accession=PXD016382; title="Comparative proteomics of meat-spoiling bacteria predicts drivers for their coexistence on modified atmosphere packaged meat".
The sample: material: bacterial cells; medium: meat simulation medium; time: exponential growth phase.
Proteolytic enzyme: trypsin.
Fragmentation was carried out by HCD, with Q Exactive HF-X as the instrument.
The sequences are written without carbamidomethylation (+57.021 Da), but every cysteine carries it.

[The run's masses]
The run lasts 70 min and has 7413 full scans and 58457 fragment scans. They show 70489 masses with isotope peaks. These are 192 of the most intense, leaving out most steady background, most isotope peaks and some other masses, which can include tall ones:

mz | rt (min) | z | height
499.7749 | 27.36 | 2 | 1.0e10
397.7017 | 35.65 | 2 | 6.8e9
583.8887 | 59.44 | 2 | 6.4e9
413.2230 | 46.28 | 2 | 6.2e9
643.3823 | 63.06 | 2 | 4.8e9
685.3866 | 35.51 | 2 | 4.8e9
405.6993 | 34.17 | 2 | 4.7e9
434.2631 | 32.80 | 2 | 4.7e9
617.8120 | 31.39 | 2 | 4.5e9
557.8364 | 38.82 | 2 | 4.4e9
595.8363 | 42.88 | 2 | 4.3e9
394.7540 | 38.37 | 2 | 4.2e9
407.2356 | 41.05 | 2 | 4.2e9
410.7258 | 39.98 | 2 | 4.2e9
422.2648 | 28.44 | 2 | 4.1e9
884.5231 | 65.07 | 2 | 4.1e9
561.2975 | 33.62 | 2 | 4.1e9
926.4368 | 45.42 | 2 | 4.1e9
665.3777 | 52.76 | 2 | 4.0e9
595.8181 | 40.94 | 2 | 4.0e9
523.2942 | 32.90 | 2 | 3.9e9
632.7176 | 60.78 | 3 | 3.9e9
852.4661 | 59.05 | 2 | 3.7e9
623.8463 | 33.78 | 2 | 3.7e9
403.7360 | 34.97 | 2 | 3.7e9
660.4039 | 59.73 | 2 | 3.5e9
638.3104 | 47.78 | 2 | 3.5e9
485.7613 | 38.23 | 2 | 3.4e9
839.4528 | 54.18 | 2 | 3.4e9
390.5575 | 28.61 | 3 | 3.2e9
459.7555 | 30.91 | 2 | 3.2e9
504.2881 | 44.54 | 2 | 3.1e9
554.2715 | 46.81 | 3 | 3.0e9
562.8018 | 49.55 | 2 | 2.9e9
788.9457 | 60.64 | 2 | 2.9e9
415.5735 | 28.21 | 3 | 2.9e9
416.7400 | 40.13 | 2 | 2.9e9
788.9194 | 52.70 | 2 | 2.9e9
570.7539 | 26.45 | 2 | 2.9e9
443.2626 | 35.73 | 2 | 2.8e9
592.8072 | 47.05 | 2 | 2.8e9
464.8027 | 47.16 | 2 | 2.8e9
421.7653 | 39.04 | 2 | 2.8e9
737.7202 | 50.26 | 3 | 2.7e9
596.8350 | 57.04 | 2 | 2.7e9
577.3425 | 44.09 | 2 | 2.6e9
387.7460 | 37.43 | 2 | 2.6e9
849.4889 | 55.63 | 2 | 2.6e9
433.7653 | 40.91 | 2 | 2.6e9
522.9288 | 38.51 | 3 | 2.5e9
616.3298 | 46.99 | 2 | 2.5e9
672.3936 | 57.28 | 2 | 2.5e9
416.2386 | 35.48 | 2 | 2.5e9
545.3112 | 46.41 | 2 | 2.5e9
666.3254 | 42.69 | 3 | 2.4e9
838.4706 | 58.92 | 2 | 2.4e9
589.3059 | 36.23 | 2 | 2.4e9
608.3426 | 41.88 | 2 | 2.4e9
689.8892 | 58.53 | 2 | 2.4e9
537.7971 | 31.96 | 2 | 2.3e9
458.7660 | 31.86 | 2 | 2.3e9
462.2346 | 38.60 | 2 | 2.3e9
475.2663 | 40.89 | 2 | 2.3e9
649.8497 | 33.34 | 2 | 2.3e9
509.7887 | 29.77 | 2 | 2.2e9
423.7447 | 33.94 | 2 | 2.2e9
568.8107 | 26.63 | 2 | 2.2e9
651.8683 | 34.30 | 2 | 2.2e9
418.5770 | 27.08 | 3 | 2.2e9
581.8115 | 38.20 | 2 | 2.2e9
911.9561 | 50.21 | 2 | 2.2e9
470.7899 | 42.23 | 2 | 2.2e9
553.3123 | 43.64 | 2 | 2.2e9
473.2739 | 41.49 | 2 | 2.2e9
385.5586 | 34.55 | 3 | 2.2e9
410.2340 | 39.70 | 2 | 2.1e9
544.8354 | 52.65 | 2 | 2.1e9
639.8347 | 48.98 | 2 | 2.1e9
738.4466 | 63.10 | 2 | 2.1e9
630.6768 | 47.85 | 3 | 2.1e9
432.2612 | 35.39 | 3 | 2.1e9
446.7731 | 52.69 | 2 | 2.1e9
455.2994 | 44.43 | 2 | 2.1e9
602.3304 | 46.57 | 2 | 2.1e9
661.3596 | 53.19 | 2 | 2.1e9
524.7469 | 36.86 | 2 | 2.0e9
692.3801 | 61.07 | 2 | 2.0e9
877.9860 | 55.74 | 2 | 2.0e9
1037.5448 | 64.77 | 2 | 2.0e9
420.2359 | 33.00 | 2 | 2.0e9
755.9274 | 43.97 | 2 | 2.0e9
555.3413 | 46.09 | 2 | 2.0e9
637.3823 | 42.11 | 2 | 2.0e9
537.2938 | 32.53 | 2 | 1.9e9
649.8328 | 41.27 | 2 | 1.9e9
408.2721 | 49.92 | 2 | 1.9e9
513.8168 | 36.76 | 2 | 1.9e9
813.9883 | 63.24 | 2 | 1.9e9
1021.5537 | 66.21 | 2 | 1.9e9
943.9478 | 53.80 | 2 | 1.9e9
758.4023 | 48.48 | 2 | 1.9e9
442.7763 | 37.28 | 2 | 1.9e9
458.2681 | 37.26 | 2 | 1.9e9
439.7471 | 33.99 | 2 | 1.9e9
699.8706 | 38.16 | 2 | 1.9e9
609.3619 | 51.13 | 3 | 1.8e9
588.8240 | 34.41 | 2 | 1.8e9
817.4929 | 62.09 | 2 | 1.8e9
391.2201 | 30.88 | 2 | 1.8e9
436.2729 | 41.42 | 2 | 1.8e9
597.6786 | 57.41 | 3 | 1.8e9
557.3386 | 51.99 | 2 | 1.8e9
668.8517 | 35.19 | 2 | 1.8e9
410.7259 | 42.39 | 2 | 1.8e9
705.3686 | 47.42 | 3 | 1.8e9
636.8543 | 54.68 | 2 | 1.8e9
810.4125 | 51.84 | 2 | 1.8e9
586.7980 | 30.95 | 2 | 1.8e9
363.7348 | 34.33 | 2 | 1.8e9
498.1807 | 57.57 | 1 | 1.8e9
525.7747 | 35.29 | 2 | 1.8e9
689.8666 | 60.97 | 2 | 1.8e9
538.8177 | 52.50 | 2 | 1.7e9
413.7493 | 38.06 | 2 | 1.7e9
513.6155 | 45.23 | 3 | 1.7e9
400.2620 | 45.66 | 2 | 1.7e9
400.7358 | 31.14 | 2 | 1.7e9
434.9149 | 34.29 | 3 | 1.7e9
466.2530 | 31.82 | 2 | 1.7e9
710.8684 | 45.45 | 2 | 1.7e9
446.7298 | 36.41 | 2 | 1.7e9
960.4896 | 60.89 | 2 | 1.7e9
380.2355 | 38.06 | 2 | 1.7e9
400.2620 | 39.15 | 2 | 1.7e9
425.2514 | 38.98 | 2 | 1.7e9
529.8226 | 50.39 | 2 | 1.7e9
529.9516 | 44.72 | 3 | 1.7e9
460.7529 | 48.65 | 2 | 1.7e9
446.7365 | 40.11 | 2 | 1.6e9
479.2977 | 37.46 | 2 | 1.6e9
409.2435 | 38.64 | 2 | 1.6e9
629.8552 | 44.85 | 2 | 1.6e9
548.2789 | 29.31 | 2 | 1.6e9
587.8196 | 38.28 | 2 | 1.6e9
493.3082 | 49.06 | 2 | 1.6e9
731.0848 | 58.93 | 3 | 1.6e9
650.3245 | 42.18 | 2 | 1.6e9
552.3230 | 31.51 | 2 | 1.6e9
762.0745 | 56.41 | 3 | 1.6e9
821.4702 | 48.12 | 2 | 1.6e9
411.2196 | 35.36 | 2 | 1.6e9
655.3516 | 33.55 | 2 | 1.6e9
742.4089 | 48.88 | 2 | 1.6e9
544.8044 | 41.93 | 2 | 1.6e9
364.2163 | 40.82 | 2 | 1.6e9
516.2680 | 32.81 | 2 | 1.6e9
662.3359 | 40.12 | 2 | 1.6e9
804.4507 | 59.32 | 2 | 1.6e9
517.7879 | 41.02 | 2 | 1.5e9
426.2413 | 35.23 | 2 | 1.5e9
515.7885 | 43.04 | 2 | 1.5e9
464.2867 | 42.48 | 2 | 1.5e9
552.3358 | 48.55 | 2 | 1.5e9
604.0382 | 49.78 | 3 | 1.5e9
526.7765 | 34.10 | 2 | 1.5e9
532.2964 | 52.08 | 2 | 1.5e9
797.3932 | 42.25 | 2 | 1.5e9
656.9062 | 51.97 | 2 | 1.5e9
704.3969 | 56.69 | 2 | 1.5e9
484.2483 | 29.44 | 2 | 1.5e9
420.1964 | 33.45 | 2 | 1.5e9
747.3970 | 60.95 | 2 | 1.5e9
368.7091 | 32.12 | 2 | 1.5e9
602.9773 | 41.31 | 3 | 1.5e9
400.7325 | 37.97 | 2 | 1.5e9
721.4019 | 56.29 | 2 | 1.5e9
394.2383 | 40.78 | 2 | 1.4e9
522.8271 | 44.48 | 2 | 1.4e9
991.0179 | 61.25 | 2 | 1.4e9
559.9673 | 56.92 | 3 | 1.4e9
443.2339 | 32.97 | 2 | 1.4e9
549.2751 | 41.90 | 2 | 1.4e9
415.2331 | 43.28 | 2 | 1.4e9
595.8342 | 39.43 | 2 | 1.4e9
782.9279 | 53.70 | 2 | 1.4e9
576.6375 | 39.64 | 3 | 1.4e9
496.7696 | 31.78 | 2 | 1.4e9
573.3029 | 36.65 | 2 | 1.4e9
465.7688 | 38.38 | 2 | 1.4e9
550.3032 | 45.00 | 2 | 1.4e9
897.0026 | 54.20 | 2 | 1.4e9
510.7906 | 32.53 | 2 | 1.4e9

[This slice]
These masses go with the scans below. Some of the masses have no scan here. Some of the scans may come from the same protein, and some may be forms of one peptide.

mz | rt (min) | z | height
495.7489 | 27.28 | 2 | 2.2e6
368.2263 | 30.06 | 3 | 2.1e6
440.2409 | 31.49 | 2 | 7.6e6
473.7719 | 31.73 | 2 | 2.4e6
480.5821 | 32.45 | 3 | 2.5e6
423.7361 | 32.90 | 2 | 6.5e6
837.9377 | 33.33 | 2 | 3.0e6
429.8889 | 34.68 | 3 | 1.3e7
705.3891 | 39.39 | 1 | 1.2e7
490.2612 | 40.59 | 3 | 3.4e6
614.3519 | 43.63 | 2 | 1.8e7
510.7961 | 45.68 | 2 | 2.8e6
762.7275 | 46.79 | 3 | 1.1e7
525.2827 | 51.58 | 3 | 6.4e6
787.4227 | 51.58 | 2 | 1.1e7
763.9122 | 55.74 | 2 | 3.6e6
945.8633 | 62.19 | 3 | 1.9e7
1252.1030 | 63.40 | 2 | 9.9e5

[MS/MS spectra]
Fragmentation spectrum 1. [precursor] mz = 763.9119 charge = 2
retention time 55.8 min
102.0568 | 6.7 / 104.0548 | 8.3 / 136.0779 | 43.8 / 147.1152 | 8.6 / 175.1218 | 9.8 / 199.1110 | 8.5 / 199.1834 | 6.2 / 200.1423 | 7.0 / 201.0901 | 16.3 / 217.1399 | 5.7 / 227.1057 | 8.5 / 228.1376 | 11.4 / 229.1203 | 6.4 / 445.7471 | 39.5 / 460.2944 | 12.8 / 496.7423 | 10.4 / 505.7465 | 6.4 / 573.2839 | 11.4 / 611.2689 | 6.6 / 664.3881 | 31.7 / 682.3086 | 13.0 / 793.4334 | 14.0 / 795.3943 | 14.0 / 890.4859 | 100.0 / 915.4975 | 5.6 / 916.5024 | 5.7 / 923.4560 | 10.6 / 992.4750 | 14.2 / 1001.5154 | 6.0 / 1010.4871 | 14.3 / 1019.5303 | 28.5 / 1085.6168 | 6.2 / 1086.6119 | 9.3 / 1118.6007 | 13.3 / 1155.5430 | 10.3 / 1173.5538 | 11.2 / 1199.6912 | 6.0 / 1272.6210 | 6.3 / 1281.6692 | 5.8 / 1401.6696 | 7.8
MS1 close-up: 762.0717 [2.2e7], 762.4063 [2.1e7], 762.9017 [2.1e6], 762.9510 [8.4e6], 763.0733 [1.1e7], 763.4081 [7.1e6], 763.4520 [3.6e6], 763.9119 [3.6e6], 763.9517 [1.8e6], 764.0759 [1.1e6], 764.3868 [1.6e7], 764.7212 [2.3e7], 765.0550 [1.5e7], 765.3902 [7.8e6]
Annotated peaks: none made
Ranked matches: unassigned

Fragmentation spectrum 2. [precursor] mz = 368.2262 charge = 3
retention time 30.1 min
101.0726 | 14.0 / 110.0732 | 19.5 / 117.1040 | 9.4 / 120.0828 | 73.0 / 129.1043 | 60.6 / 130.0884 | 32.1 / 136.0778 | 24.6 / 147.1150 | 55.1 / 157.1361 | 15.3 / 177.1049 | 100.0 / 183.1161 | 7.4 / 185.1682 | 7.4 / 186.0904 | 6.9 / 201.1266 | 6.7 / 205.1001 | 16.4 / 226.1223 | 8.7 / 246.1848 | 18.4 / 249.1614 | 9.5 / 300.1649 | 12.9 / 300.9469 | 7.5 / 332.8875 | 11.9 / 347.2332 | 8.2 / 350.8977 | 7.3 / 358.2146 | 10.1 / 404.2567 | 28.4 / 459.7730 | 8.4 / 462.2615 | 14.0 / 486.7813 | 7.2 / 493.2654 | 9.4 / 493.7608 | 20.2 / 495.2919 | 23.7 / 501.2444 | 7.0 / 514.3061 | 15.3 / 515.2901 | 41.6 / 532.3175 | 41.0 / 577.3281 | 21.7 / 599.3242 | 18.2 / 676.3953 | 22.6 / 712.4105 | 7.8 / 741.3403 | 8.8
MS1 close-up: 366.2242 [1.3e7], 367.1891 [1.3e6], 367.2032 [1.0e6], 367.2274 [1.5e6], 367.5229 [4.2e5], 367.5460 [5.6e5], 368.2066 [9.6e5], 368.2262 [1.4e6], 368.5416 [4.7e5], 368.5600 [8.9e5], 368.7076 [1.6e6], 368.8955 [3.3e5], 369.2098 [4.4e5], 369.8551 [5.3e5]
Annotated peaks: {"147.1150": "y1 +K", "347.2332": "y3 +SI", "577.3281": "y5 +TE", "676.3953": "y6 +V", "459.7730": "y8 2+ +NK", "495.2919": "y9 2+ +A", "129.1043": "y1-H2O", "130.0884": "y1-NH3", "486.7813": "y9-NH3 2+", "157.1361": "a2"}
Ranked matches:
#1 LANKVTESIK | secure, 99%
Source protein: isochorismate synthase (BTBSAS_240019, A0A2X0QK95)

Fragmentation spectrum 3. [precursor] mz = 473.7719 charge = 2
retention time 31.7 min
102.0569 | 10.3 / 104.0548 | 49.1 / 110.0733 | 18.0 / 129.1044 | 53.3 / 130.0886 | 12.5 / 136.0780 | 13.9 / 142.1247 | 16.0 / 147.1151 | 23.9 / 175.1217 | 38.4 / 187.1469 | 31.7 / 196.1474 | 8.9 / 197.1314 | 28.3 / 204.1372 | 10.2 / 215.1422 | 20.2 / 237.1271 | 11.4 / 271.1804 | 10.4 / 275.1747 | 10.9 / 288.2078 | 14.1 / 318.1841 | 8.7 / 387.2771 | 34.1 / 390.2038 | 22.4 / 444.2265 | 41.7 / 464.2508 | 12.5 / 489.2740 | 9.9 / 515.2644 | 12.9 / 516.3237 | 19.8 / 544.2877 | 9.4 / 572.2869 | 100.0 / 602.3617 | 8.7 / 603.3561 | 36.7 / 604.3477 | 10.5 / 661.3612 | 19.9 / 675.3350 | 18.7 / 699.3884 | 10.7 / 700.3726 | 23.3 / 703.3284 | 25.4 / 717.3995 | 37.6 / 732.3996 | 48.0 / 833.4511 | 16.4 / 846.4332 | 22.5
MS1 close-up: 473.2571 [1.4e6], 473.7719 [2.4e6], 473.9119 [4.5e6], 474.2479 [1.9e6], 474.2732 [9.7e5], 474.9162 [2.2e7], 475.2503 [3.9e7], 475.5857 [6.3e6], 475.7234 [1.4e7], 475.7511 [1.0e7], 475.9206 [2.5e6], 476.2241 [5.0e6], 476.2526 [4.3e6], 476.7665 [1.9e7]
Annotated peaks: {"147.1151": "y1 +K", "204.1372": "y2 +G", "275.1747": "y3 +A", "390.2038": "y4 +D", "661.3612": "y7 +GTI", "732.3996": "y8 +A", "833.4511": "y9 +T", "215.1422": "b2 +LT", "129.1044": "y1-H2O", "130.0886": "y1-NH3", "197.1314": "b2-H2O", "187.1469": "a2"}
Ranked matches:
#1 LTAGTIDAGK | secure, 99%
Source protein: Peptidase S74 domain-containing protein (CNY62_02410, A0A291BVT7)

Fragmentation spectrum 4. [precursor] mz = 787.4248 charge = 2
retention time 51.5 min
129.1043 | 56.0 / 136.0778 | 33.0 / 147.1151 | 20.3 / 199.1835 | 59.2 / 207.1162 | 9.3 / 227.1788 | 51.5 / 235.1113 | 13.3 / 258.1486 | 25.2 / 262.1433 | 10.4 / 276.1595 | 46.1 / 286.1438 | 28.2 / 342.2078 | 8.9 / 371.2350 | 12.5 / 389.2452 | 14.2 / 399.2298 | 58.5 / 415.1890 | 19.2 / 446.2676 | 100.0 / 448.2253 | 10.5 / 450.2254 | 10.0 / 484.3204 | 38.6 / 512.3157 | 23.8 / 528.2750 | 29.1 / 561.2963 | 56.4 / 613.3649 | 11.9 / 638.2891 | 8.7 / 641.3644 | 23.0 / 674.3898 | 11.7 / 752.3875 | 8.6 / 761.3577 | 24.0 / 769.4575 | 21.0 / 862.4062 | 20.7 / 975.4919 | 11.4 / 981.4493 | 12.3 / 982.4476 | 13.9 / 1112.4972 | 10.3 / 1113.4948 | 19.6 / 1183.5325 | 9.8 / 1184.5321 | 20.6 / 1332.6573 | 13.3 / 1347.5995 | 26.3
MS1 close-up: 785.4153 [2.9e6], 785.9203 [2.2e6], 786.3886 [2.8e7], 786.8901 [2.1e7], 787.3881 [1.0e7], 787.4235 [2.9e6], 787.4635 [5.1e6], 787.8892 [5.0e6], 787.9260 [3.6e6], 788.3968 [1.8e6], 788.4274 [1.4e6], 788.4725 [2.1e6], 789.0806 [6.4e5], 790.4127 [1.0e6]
Annotated peaks: {"147.1151": "y1 +K", "262.1433": "y2 +D", "448.2253": "y3 +W", "761.3577": "y6 +PTD", "862.4062": "y7 +T", "975.4919": "y8 +I", "1332.6573": "y11 +EDL", "371.2350": "b3 +KIE", "129.1043": "y1-H2O"}
Ranked matches:
#1 KIEDLITPTDWDK | probable, 90%
Source protein: isochorismate synthase (BTBSAS_240019, A0A2X0QK95)

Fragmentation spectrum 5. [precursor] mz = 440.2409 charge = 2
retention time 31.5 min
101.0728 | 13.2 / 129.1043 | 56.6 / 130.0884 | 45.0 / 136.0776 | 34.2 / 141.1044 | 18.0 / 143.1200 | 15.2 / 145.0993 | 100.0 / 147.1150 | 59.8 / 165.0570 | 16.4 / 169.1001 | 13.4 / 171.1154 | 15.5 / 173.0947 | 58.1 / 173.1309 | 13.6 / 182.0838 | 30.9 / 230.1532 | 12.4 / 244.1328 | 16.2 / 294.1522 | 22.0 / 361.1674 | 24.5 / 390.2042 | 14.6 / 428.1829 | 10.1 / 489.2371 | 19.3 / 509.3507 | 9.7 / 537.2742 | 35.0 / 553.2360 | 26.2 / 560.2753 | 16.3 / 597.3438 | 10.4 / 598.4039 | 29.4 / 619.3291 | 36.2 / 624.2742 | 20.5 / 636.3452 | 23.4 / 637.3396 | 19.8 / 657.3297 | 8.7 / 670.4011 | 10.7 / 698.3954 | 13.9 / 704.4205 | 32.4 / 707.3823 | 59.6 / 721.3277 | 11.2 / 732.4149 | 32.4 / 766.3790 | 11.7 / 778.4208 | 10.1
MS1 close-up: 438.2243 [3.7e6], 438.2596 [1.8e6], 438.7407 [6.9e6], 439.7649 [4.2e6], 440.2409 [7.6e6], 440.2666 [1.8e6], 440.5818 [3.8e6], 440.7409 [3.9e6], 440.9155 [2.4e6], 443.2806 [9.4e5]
Annotated peaks: {"147.1150": "y1 +K", "390.2042": "y3 +NE", "537.2742": "y4 +F", "636.3452": "y5 +V", "707.3823": "y6 +A", "778.4208": "y7 +A", "173.0947": "b2 +TA", "244.1328": "b3 +A", "129.1043": "y1-H2O", "130.0884": "y1-NH3", "145.0993": "a2", "143.1200": "internal AV-CO", "171.1154": "internal AV"}
Ranked matches:
#1 TAAVFNEK | secure, 99%
Source protein: isochorismate synthase (BTBSAS_240019, A0A2X0QK95)
Looks chimeric with: KVVISAPASGDM[Oxidation]K [z=3] - y2 294.1522, y5 553.2360, b6 598.4039, y6 624.2742, y7 721.3277

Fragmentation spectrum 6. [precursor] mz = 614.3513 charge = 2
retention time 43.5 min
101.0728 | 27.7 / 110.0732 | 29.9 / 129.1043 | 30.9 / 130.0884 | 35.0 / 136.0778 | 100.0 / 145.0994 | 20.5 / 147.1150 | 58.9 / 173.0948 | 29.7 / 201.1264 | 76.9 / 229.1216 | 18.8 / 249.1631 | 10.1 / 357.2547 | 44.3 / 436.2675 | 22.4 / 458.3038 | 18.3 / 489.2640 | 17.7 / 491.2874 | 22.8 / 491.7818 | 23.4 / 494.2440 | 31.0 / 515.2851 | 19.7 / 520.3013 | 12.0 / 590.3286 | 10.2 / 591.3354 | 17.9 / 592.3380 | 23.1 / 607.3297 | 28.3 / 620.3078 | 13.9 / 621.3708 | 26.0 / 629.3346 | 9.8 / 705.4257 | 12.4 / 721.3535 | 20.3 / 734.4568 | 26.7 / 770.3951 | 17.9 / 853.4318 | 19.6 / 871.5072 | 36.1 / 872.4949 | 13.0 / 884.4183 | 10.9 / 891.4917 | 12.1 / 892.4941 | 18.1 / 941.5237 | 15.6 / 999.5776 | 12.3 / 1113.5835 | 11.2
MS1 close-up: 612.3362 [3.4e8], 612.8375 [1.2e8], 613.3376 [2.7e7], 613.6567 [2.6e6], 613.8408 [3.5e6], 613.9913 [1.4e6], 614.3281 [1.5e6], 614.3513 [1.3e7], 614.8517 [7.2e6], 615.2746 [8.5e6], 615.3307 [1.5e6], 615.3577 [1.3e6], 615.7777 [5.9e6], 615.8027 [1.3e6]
Annotated peaks: {"147.1150": "y1 +K", "357.2547": "y3 +PI", "458.3038": "y4 +T", "621.3708": "y5 +Y", "734.4568": "y6 +L", "999.5776": "y8 +QH", "229.1216": "b2 +DI", "494.2440": "b4 +QH", "607.3297": "b5 +L", "770.3951": "b6 +Y", "129.1043": "y1-H2O", "130.0884": "y1-NH3", "491.2874": "y8-H2O 2+", "491.7818": "y8-NH3 2+", "853.4318": "b7-H2O", "201.1264": "a2", "101.0728": "Imm-Q", "110.0732": "Imm-H", "136.0778": "Imm-Y"}
Ranked matches:
#1 DIQHLYTPIK | secure, 99%
Source protein: isochorismate synthase (BTBSAS_240019, A0A2X0QK95)
Looks chimeric with: ESEYTMGAWR [z=2] - y4 489.2640, y5 620.3078, y6 721.3535, y7 884.4183

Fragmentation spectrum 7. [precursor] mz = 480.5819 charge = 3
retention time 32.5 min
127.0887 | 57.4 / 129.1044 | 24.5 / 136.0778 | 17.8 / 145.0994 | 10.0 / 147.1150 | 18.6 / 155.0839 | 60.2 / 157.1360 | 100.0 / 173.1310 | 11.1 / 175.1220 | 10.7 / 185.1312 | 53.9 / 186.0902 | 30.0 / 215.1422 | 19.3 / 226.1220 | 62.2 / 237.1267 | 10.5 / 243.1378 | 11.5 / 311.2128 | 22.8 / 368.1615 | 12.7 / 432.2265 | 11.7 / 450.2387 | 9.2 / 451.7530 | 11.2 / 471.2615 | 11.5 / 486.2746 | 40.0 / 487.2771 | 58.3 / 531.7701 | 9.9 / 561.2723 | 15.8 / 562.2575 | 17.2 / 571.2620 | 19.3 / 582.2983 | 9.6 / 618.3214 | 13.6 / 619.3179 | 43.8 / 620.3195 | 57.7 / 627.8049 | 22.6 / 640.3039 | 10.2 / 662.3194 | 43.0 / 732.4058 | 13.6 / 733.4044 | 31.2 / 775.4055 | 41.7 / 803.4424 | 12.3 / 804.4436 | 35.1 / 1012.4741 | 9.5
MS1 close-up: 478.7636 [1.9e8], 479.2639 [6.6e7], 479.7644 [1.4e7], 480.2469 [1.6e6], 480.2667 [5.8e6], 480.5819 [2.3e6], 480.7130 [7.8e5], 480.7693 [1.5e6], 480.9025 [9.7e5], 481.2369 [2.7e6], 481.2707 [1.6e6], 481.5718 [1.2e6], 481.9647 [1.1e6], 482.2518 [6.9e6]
Annotated peaks: {"147.1150": "y1 +K", "640.3039": "y5", "1012.4741": "y8 +EDK", "571.2620": "y9 2+ +E", "627.8049": "y10 2+ +I", "185.1312": "b2 +LA", "129.1044": "y1-H2O", "562.2575": "y9-H2O 2+", "157.1360": "a2", "136.0778": "Imm-Y"}
Ranked matches:
#1 LAIEEDKTDNYK at M+1 | probable, 90%
Source protein: Peptidase S74 domain-containing protein (CNY62_02410, A0A291BVT7)

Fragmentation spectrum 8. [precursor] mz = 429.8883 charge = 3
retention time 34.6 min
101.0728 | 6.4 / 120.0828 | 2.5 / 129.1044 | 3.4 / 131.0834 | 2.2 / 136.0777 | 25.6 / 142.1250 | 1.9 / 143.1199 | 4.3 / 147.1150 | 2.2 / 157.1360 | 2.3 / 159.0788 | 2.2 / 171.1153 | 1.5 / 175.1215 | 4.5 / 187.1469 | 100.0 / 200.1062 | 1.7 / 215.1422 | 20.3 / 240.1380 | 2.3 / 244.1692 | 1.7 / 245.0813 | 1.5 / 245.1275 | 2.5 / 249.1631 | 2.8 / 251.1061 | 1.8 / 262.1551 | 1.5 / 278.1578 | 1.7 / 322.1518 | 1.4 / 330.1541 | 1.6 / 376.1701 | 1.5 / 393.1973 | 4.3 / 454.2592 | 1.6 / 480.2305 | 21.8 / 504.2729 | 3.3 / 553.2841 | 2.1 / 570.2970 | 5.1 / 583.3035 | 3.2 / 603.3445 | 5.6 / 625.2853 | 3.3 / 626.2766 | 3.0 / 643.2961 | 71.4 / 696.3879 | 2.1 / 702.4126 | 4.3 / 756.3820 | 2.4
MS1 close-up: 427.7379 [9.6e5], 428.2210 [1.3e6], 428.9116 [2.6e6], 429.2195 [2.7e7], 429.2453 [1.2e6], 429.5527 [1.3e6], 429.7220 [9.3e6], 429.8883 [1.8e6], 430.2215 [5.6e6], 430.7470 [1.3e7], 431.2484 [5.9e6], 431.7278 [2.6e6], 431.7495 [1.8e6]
Annotated peaks: {"175.1215": "y1 +R", "454.2592": "y4 +AHA", "583.3035": "y5 +E", "696.3879": "y6 +I", "157.1360": "a2", "136.0777": "Imm-Y"}
Ranked matches:
#1 IADEYIEAHAR | probable, 90%
Source protein: Ribosome-dependent mRNA endonuclease (CNY62_06380, A0A1D2LCW6)

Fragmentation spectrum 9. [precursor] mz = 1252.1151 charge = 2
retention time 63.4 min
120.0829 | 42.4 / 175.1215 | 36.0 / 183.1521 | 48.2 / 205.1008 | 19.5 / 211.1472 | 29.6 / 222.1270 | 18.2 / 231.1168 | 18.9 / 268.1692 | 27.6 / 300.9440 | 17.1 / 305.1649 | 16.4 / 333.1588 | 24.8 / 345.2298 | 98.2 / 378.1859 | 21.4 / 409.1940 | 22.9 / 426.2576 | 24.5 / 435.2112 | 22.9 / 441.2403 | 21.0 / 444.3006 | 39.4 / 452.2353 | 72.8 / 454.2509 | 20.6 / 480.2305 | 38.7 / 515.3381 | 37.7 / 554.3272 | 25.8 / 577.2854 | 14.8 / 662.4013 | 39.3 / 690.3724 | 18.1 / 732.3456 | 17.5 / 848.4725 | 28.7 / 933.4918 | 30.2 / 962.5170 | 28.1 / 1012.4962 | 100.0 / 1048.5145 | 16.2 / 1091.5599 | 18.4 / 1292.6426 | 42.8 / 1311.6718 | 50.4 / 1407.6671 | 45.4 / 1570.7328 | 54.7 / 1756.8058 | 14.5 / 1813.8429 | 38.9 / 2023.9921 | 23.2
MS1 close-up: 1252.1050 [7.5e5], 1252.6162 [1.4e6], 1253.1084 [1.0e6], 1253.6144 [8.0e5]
Annotated peaks: {"175.1215": "y1 +R", "345.2298": "y3 +GI", "444.3006": "y4 +V", "515.3381": "y5 +A", "662.4013": "y6 +F", "848.4725": "y8 +GE", "962.5170": "y9 +N", "1091.5599": "y10 +E", "1292.6426": "y12 +SN", "1407.6671": "y13 +D", "1570.7328": "y14 +Y", "1756.8058": "y15 +W", "1813.8429": "y16 +G", "2023.9921": "y18 +PI", "1012.4962": "y18 2+", "205.1008": "b2 +GF", "409.1940": "b4 +FG", "480.2305": "b5 +A", "577.2854": "b6 +P", "690.3724": "b7 +I", "452.2353": "a5", "183.1521": "internal PI-CO", "211.1472": "internal PI", "268.1692": "internal PIG", "454.2509": "internal PIGW", "732.3456": "internal PIGWYD", "120.0829": "Imm-F"}
Ranked matches:
#1 GFFGAPIGWYDSNENGEFAVGIR | probable, 90%
Source protein: isochorismate synthase (BTBSAS_240019, A0A2X0QK95)

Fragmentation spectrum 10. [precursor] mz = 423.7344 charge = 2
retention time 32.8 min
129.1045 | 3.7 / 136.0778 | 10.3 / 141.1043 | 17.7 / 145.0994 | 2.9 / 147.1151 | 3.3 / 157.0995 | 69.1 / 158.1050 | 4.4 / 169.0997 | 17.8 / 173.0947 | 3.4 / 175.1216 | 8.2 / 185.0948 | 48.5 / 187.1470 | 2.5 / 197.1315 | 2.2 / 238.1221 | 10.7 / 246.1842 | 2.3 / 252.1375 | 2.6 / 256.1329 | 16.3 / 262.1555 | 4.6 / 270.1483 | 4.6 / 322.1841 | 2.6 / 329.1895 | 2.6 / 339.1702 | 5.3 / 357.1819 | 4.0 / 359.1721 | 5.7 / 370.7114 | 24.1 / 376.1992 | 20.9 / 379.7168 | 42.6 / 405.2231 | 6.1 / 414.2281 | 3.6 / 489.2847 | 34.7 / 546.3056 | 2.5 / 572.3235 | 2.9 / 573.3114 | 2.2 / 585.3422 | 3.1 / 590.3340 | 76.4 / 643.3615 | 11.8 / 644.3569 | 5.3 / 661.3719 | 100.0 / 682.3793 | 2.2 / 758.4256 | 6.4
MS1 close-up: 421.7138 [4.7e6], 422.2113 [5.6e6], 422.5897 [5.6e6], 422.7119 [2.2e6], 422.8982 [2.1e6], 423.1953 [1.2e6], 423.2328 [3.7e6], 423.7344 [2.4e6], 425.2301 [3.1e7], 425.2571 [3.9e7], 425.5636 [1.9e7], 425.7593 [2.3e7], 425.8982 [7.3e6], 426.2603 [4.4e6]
Annotated peaks: none made
Ranked matches: no reliable match

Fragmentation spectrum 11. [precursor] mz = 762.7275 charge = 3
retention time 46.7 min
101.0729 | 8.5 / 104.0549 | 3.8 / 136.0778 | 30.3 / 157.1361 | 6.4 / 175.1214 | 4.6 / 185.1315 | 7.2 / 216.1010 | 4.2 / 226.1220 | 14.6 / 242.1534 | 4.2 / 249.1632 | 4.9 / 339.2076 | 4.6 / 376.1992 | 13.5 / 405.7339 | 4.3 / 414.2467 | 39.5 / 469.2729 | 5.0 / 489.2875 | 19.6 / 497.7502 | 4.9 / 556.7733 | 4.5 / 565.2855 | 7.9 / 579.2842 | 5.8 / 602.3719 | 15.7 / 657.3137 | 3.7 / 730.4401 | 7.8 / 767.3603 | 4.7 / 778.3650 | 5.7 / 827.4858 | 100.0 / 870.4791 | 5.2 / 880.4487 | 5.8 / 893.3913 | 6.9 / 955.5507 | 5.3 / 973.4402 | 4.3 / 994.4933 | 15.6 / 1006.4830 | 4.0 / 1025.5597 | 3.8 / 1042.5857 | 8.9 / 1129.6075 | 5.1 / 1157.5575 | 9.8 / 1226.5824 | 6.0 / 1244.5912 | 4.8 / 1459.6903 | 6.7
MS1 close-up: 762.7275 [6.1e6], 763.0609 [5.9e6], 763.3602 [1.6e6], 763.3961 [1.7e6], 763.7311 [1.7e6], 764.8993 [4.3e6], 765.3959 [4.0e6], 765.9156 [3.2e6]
Annotated peaks: {"175.1214": "y1 +R", "376.1992": "y3 +SN", "489.2875": "y4 +L", "602.3719": "y5 +I", "827.4858": "y7 +PQ", "414.2467": "y7 2+", "955.5507": "y8 +Q", "1042.5857": "y9 +S", "1129.6075": "y10 +S", "185.1315": "b2 +LA", "242.1534": "b3 +G", "767.3603": "b7", "880.4487": "b8 +L", "994.4933": "b9 +N", "497.7502": "b9 2+", "1157.5575": "b10 +Y", "579.2842": "b10 2+", "1244.5912": "b11 +S", "1459.6903": "b13 +SQ", "405.7339": "y7-NH3 2+", "469.2729": "y8-H2O 2+", "1025.5597": "y9-NH3", "1226.5824": "b11-H2O", "657.3137": "b12-H2O 2+", "157.1361": "a2", "216.1010": "internal SQ", "226.1220": "internal QP", "339.2076": "internal PQI", "101.0729": "Imm-Q", "136.0778": "Imm-Y"}
Ranked matches:
#1 LAGLCHDLNYSSQPQILSNR | secure, 99%
Source protein: isochorismate synthase (BTBSAS_240019, A0A2X0QK95)

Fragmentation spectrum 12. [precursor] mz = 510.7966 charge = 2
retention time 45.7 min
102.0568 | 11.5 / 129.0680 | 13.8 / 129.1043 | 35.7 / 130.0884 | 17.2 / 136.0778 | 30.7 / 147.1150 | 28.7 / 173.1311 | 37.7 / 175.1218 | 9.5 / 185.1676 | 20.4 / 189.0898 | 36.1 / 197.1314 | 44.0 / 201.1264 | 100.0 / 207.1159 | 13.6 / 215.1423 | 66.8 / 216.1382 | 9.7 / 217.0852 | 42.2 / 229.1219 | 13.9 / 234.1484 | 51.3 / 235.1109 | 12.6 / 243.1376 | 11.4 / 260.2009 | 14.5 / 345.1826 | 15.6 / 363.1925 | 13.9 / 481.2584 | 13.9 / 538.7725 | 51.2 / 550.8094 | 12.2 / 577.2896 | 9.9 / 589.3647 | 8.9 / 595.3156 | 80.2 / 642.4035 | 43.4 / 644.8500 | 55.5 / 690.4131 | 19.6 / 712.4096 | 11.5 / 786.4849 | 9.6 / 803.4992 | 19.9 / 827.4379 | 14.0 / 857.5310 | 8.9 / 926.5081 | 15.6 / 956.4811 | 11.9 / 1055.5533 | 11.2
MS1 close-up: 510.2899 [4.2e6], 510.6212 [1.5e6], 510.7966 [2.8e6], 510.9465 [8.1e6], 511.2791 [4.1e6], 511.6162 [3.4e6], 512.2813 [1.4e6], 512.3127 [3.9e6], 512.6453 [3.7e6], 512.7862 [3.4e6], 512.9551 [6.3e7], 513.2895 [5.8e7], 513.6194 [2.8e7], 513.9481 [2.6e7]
Annotated peaks: {"147.1150": "y1 +K", "260.2009": "y2 +I", "589.3647": "y5 +LTD", "690.4131": "y6 +T", "803.4992": "y7 +L", "217.0852": "b2 +SE", "129.1043": "y1-H2O", "130.0884": "y1-NH3", "189.0898": "a2", "102.0568": "Imm-E"}
Ranked matches:
#1 SELTLTDIK at M+1 | secure, 99%
Source protein: Peptidase S74 domain-containing protein (CNY62_02410, A0A291BVT7)

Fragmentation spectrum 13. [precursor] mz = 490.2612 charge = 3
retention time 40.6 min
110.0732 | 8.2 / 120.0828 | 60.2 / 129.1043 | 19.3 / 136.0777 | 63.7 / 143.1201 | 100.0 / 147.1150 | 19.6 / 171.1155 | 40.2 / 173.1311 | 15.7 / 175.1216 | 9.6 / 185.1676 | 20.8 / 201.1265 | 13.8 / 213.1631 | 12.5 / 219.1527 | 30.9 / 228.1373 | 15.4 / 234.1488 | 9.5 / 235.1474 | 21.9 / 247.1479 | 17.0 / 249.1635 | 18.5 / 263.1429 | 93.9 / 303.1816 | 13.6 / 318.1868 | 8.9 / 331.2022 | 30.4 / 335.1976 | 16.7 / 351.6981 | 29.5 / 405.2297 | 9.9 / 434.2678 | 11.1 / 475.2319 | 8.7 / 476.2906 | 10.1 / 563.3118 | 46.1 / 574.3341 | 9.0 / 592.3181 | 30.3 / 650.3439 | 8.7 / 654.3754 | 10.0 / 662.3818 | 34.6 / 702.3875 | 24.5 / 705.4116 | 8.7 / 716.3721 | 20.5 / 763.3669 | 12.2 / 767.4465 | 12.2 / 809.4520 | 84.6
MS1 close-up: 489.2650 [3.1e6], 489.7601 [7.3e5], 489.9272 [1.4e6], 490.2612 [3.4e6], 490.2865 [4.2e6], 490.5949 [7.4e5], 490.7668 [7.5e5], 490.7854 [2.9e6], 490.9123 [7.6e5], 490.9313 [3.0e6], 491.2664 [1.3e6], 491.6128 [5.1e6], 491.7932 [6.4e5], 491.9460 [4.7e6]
Annotated peaks: {"147.1150": "y1 +K", "234.1488": "y2 +S", "331.2022": "y3 +P", "592.3181": "y6 +GGF", "763.3669": "b7", "129.1043": "y1-H2O", "110.0732": "Imm-H", "120.0828": "Imm-F"}
Ranked matches:
#1 QMHPTPALGGFPSK at M+1 | probable, 85%
Source protein: isochorismate synthase (BTBSAS_240019, A0A2X0QK95)

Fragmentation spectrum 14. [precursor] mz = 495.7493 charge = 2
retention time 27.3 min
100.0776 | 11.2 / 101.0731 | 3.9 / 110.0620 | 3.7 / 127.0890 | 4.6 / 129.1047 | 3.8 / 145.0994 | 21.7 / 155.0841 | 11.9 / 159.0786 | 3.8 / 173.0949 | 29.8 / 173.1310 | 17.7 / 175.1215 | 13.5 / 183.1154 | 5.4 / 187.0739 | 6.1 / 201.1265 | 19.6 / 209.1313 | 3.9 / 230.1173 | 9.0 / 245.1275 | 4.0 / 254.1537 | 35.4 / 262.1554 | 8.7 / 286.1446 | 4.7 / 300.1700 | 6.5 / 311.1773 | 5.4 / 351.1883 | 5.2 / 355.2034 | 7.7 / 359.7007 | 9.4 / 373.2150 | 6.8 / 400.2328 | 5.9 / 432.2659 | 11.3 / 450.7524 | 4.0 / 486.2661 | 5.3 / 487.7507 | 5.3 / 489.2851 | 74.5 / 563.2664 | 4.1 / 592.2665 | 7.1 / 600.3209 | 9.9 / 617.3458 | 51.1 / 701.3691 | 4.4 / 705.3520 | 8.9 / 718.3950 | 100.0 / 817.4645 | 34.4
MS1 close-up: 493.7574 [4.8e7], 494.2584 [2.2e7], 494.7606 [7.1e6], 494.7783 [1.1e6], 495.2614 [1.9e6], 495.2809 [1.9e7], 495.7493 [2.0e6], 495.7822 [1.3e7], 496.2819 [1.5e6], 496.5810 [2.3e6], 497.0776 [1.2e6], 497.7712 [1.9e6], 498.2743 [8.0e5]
Annotated peaks: {"592.2665": "y5", "705.3520": "y6 +I", "187.0739": "b2 +DA", "286.1446": "b3 +V", "159.0786": "a2"}
Ranked matches:
#1 DAVISDQDK | outside chance, 30%
Source protein: isochorismate synthase (BTBSAS_240019, A0A2X0QK95), if the peptide is right

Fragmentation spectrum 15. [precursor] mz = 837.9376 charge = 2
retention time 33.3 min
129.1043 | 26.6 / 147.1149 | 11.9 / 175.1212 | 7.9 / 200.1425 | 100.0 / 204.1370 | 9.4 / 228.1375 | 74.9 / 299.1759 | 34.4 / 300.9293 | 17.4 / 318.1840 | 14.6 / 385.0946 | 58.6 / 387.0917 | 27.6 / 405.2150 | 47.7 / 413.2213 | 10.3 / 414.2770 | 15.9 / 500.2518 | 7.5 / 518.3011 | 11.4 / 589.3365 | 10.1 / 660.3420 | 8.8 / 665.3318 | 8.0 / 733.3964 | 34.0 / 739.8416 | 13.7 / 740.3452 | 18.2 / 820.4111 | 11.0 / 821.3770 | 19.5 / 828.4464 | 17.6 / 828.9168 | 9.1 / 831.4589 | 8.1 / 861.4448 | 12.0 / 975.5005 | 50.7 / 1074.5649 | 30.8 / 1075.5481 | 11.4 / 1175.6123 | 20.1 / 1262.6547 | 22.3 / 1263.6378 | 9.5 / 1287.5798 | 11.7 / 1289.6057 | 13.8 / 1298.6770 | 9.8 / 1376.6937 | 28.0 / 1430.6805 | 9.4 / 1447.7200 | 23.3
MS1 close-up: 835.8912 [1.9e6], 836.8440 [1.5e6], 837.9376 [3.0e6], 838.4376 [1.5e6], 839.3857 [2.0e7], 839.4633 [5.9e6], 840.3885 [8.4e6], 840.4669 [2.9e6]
Annotated peaks: {"147.1149": "y1 +K", "318.1840": "y3 +GN", "405.2150": "y4 +S", "518.3011": "y5 +I", "589.3365": "y6 +A", "733.3964": "y8 +GS", "861.4448": "y9 +Q", "975.5005": "y10 +N", "1074.5649": "y11 +V", "1175.6123": "y12 +T", "1262.6547": "y13 +S", "1376.6937": "y14 +N", "1447.7200": "y15 +A", "228.1375": "b2 +NI", "299.1759": "b3 +A", "413.2213": "b4 +N", "500.2518": "b5 +S", "129.1043": "y1-H2O", "200.1425": "a2", "828.9168": "precursor-H2O 2+"}
Ranked matches:
#1 NIANSTVNQGSAISGNK | secure, 99%
Source protein: Peptidase S74 domain-containing protein (CNY62_02410, A0A291BVT7)

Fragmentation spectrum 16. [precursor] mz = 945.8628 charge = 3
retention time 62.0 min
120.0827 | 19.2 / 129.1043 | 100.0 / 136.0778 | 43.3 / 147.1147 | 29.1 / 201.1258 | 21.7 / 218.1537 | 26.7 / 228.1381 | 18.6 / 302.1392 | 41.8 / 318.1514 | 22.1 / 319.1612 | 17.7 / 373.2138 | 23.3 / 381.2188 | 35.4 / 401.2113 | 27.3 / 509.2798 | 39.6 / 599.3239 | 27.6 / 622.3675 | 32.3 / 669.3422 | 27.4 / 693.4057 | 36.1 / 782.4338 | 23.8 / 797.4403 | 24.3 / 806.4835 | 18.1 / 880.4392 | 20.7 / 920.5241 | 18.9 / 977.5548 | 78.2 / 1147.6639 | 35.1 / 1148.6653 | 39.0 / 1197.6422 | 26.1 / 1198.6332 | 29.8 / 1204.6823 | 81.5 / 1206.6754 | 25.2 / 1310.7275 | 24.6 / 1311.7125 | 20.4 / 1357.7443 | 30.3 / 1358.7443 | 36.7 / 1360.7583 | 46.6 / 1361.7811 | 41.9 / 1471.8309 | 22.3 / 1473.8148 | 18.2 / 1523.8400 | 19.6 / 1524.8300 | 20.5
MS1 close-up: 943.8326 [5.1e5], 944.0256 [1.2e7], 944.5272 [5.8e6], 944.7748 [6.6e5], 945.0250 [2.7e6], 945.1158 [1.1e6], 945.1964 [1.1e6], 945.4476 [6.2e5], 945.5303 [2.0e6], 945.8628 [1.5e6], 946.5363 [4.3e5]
Annotated peaks: none made
Ranked matches: none found

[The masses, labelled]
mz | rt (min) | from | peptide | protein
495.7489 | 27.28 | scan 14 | DAVISDQDK (only a guess) | isochorismate synthase (A0A2X0QK95), if the peptide is right
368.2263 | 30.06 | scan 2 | LANKVTESIK | isochorismate synthase (A0A2X0QK95)
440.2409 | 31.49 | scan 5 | TAAVFNEK | isochorismate synthase (A0A2X0QK95)
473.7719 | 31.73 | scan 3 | LTAGTIDAGK | Peptidase S74 domain-containing protein (A0A291BVT7)
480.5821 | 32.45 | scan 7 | LAIEEDKTDNYK at M+1 | Peptidase S74 domain-containing protein (A0A291BVT7)
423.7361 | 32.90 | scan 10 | unassigned | -
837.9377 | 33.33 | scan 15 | NIANSTVNQGSAISGNK | Peptidase S74 domain-containing protein (A0A291BVT7)
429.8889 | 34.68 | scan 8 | IADEYIEAHAR | Ribosome-dependent mRNA endonuclease (A0A1D2LCW6)
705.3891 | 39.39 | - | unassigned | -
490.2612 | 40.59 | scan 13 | QMHPTPALGGFPSK at M+1 | isochorismate synthase (A0A2X0QK95)
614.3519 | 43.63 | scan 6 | DIQHLYTPIK | isochorismate synthase (A0A2X0QK95)
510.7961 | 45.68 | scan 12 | SELTLTDIK at M+1 | Peptidase S74 domain-containing protein (A0A291BVT7)
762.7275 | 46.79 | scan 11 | LAGLCHDLNYSSQPQILSNR | isochorismate synthase (A0A2X0QK95)
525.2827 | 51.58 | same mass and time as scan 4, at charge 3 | KIEDLITPTDWDK | isochorismate synthase (A0A2X0QK95)
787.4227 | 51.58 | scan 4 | KIEDLITPTDWDK | isochorismate synthase (A0A2X0QK95)
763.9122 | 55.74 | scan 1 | unassigned | -
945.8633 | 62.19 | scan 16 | unassigned | -
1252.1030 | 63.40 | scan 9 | GFFGAPIGWYDSNENGEFAVGIR | isochorismate synthase (A0A2X0QK95)

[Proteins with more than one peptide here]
- Scans 2, 4, 5, 6, 9, 11 and 13: 7 peptides of isochorismate synthase (BTBSAS_240019, A0A2X0QK95). These scans cover residues 23-32, 88-95, 213-225, 346-375, 390-403 and 418-440 of its 491 residues. Scan 14 may belong here too.
- Scans 3, 7, 12 and 15: 4 peptides of Peptidase S74 domain-containing protein (CNY62_02410, A0A291BVT7). These scans cover residues 7-15, 370-379, 497-513 and 621-632 of its 737 residues.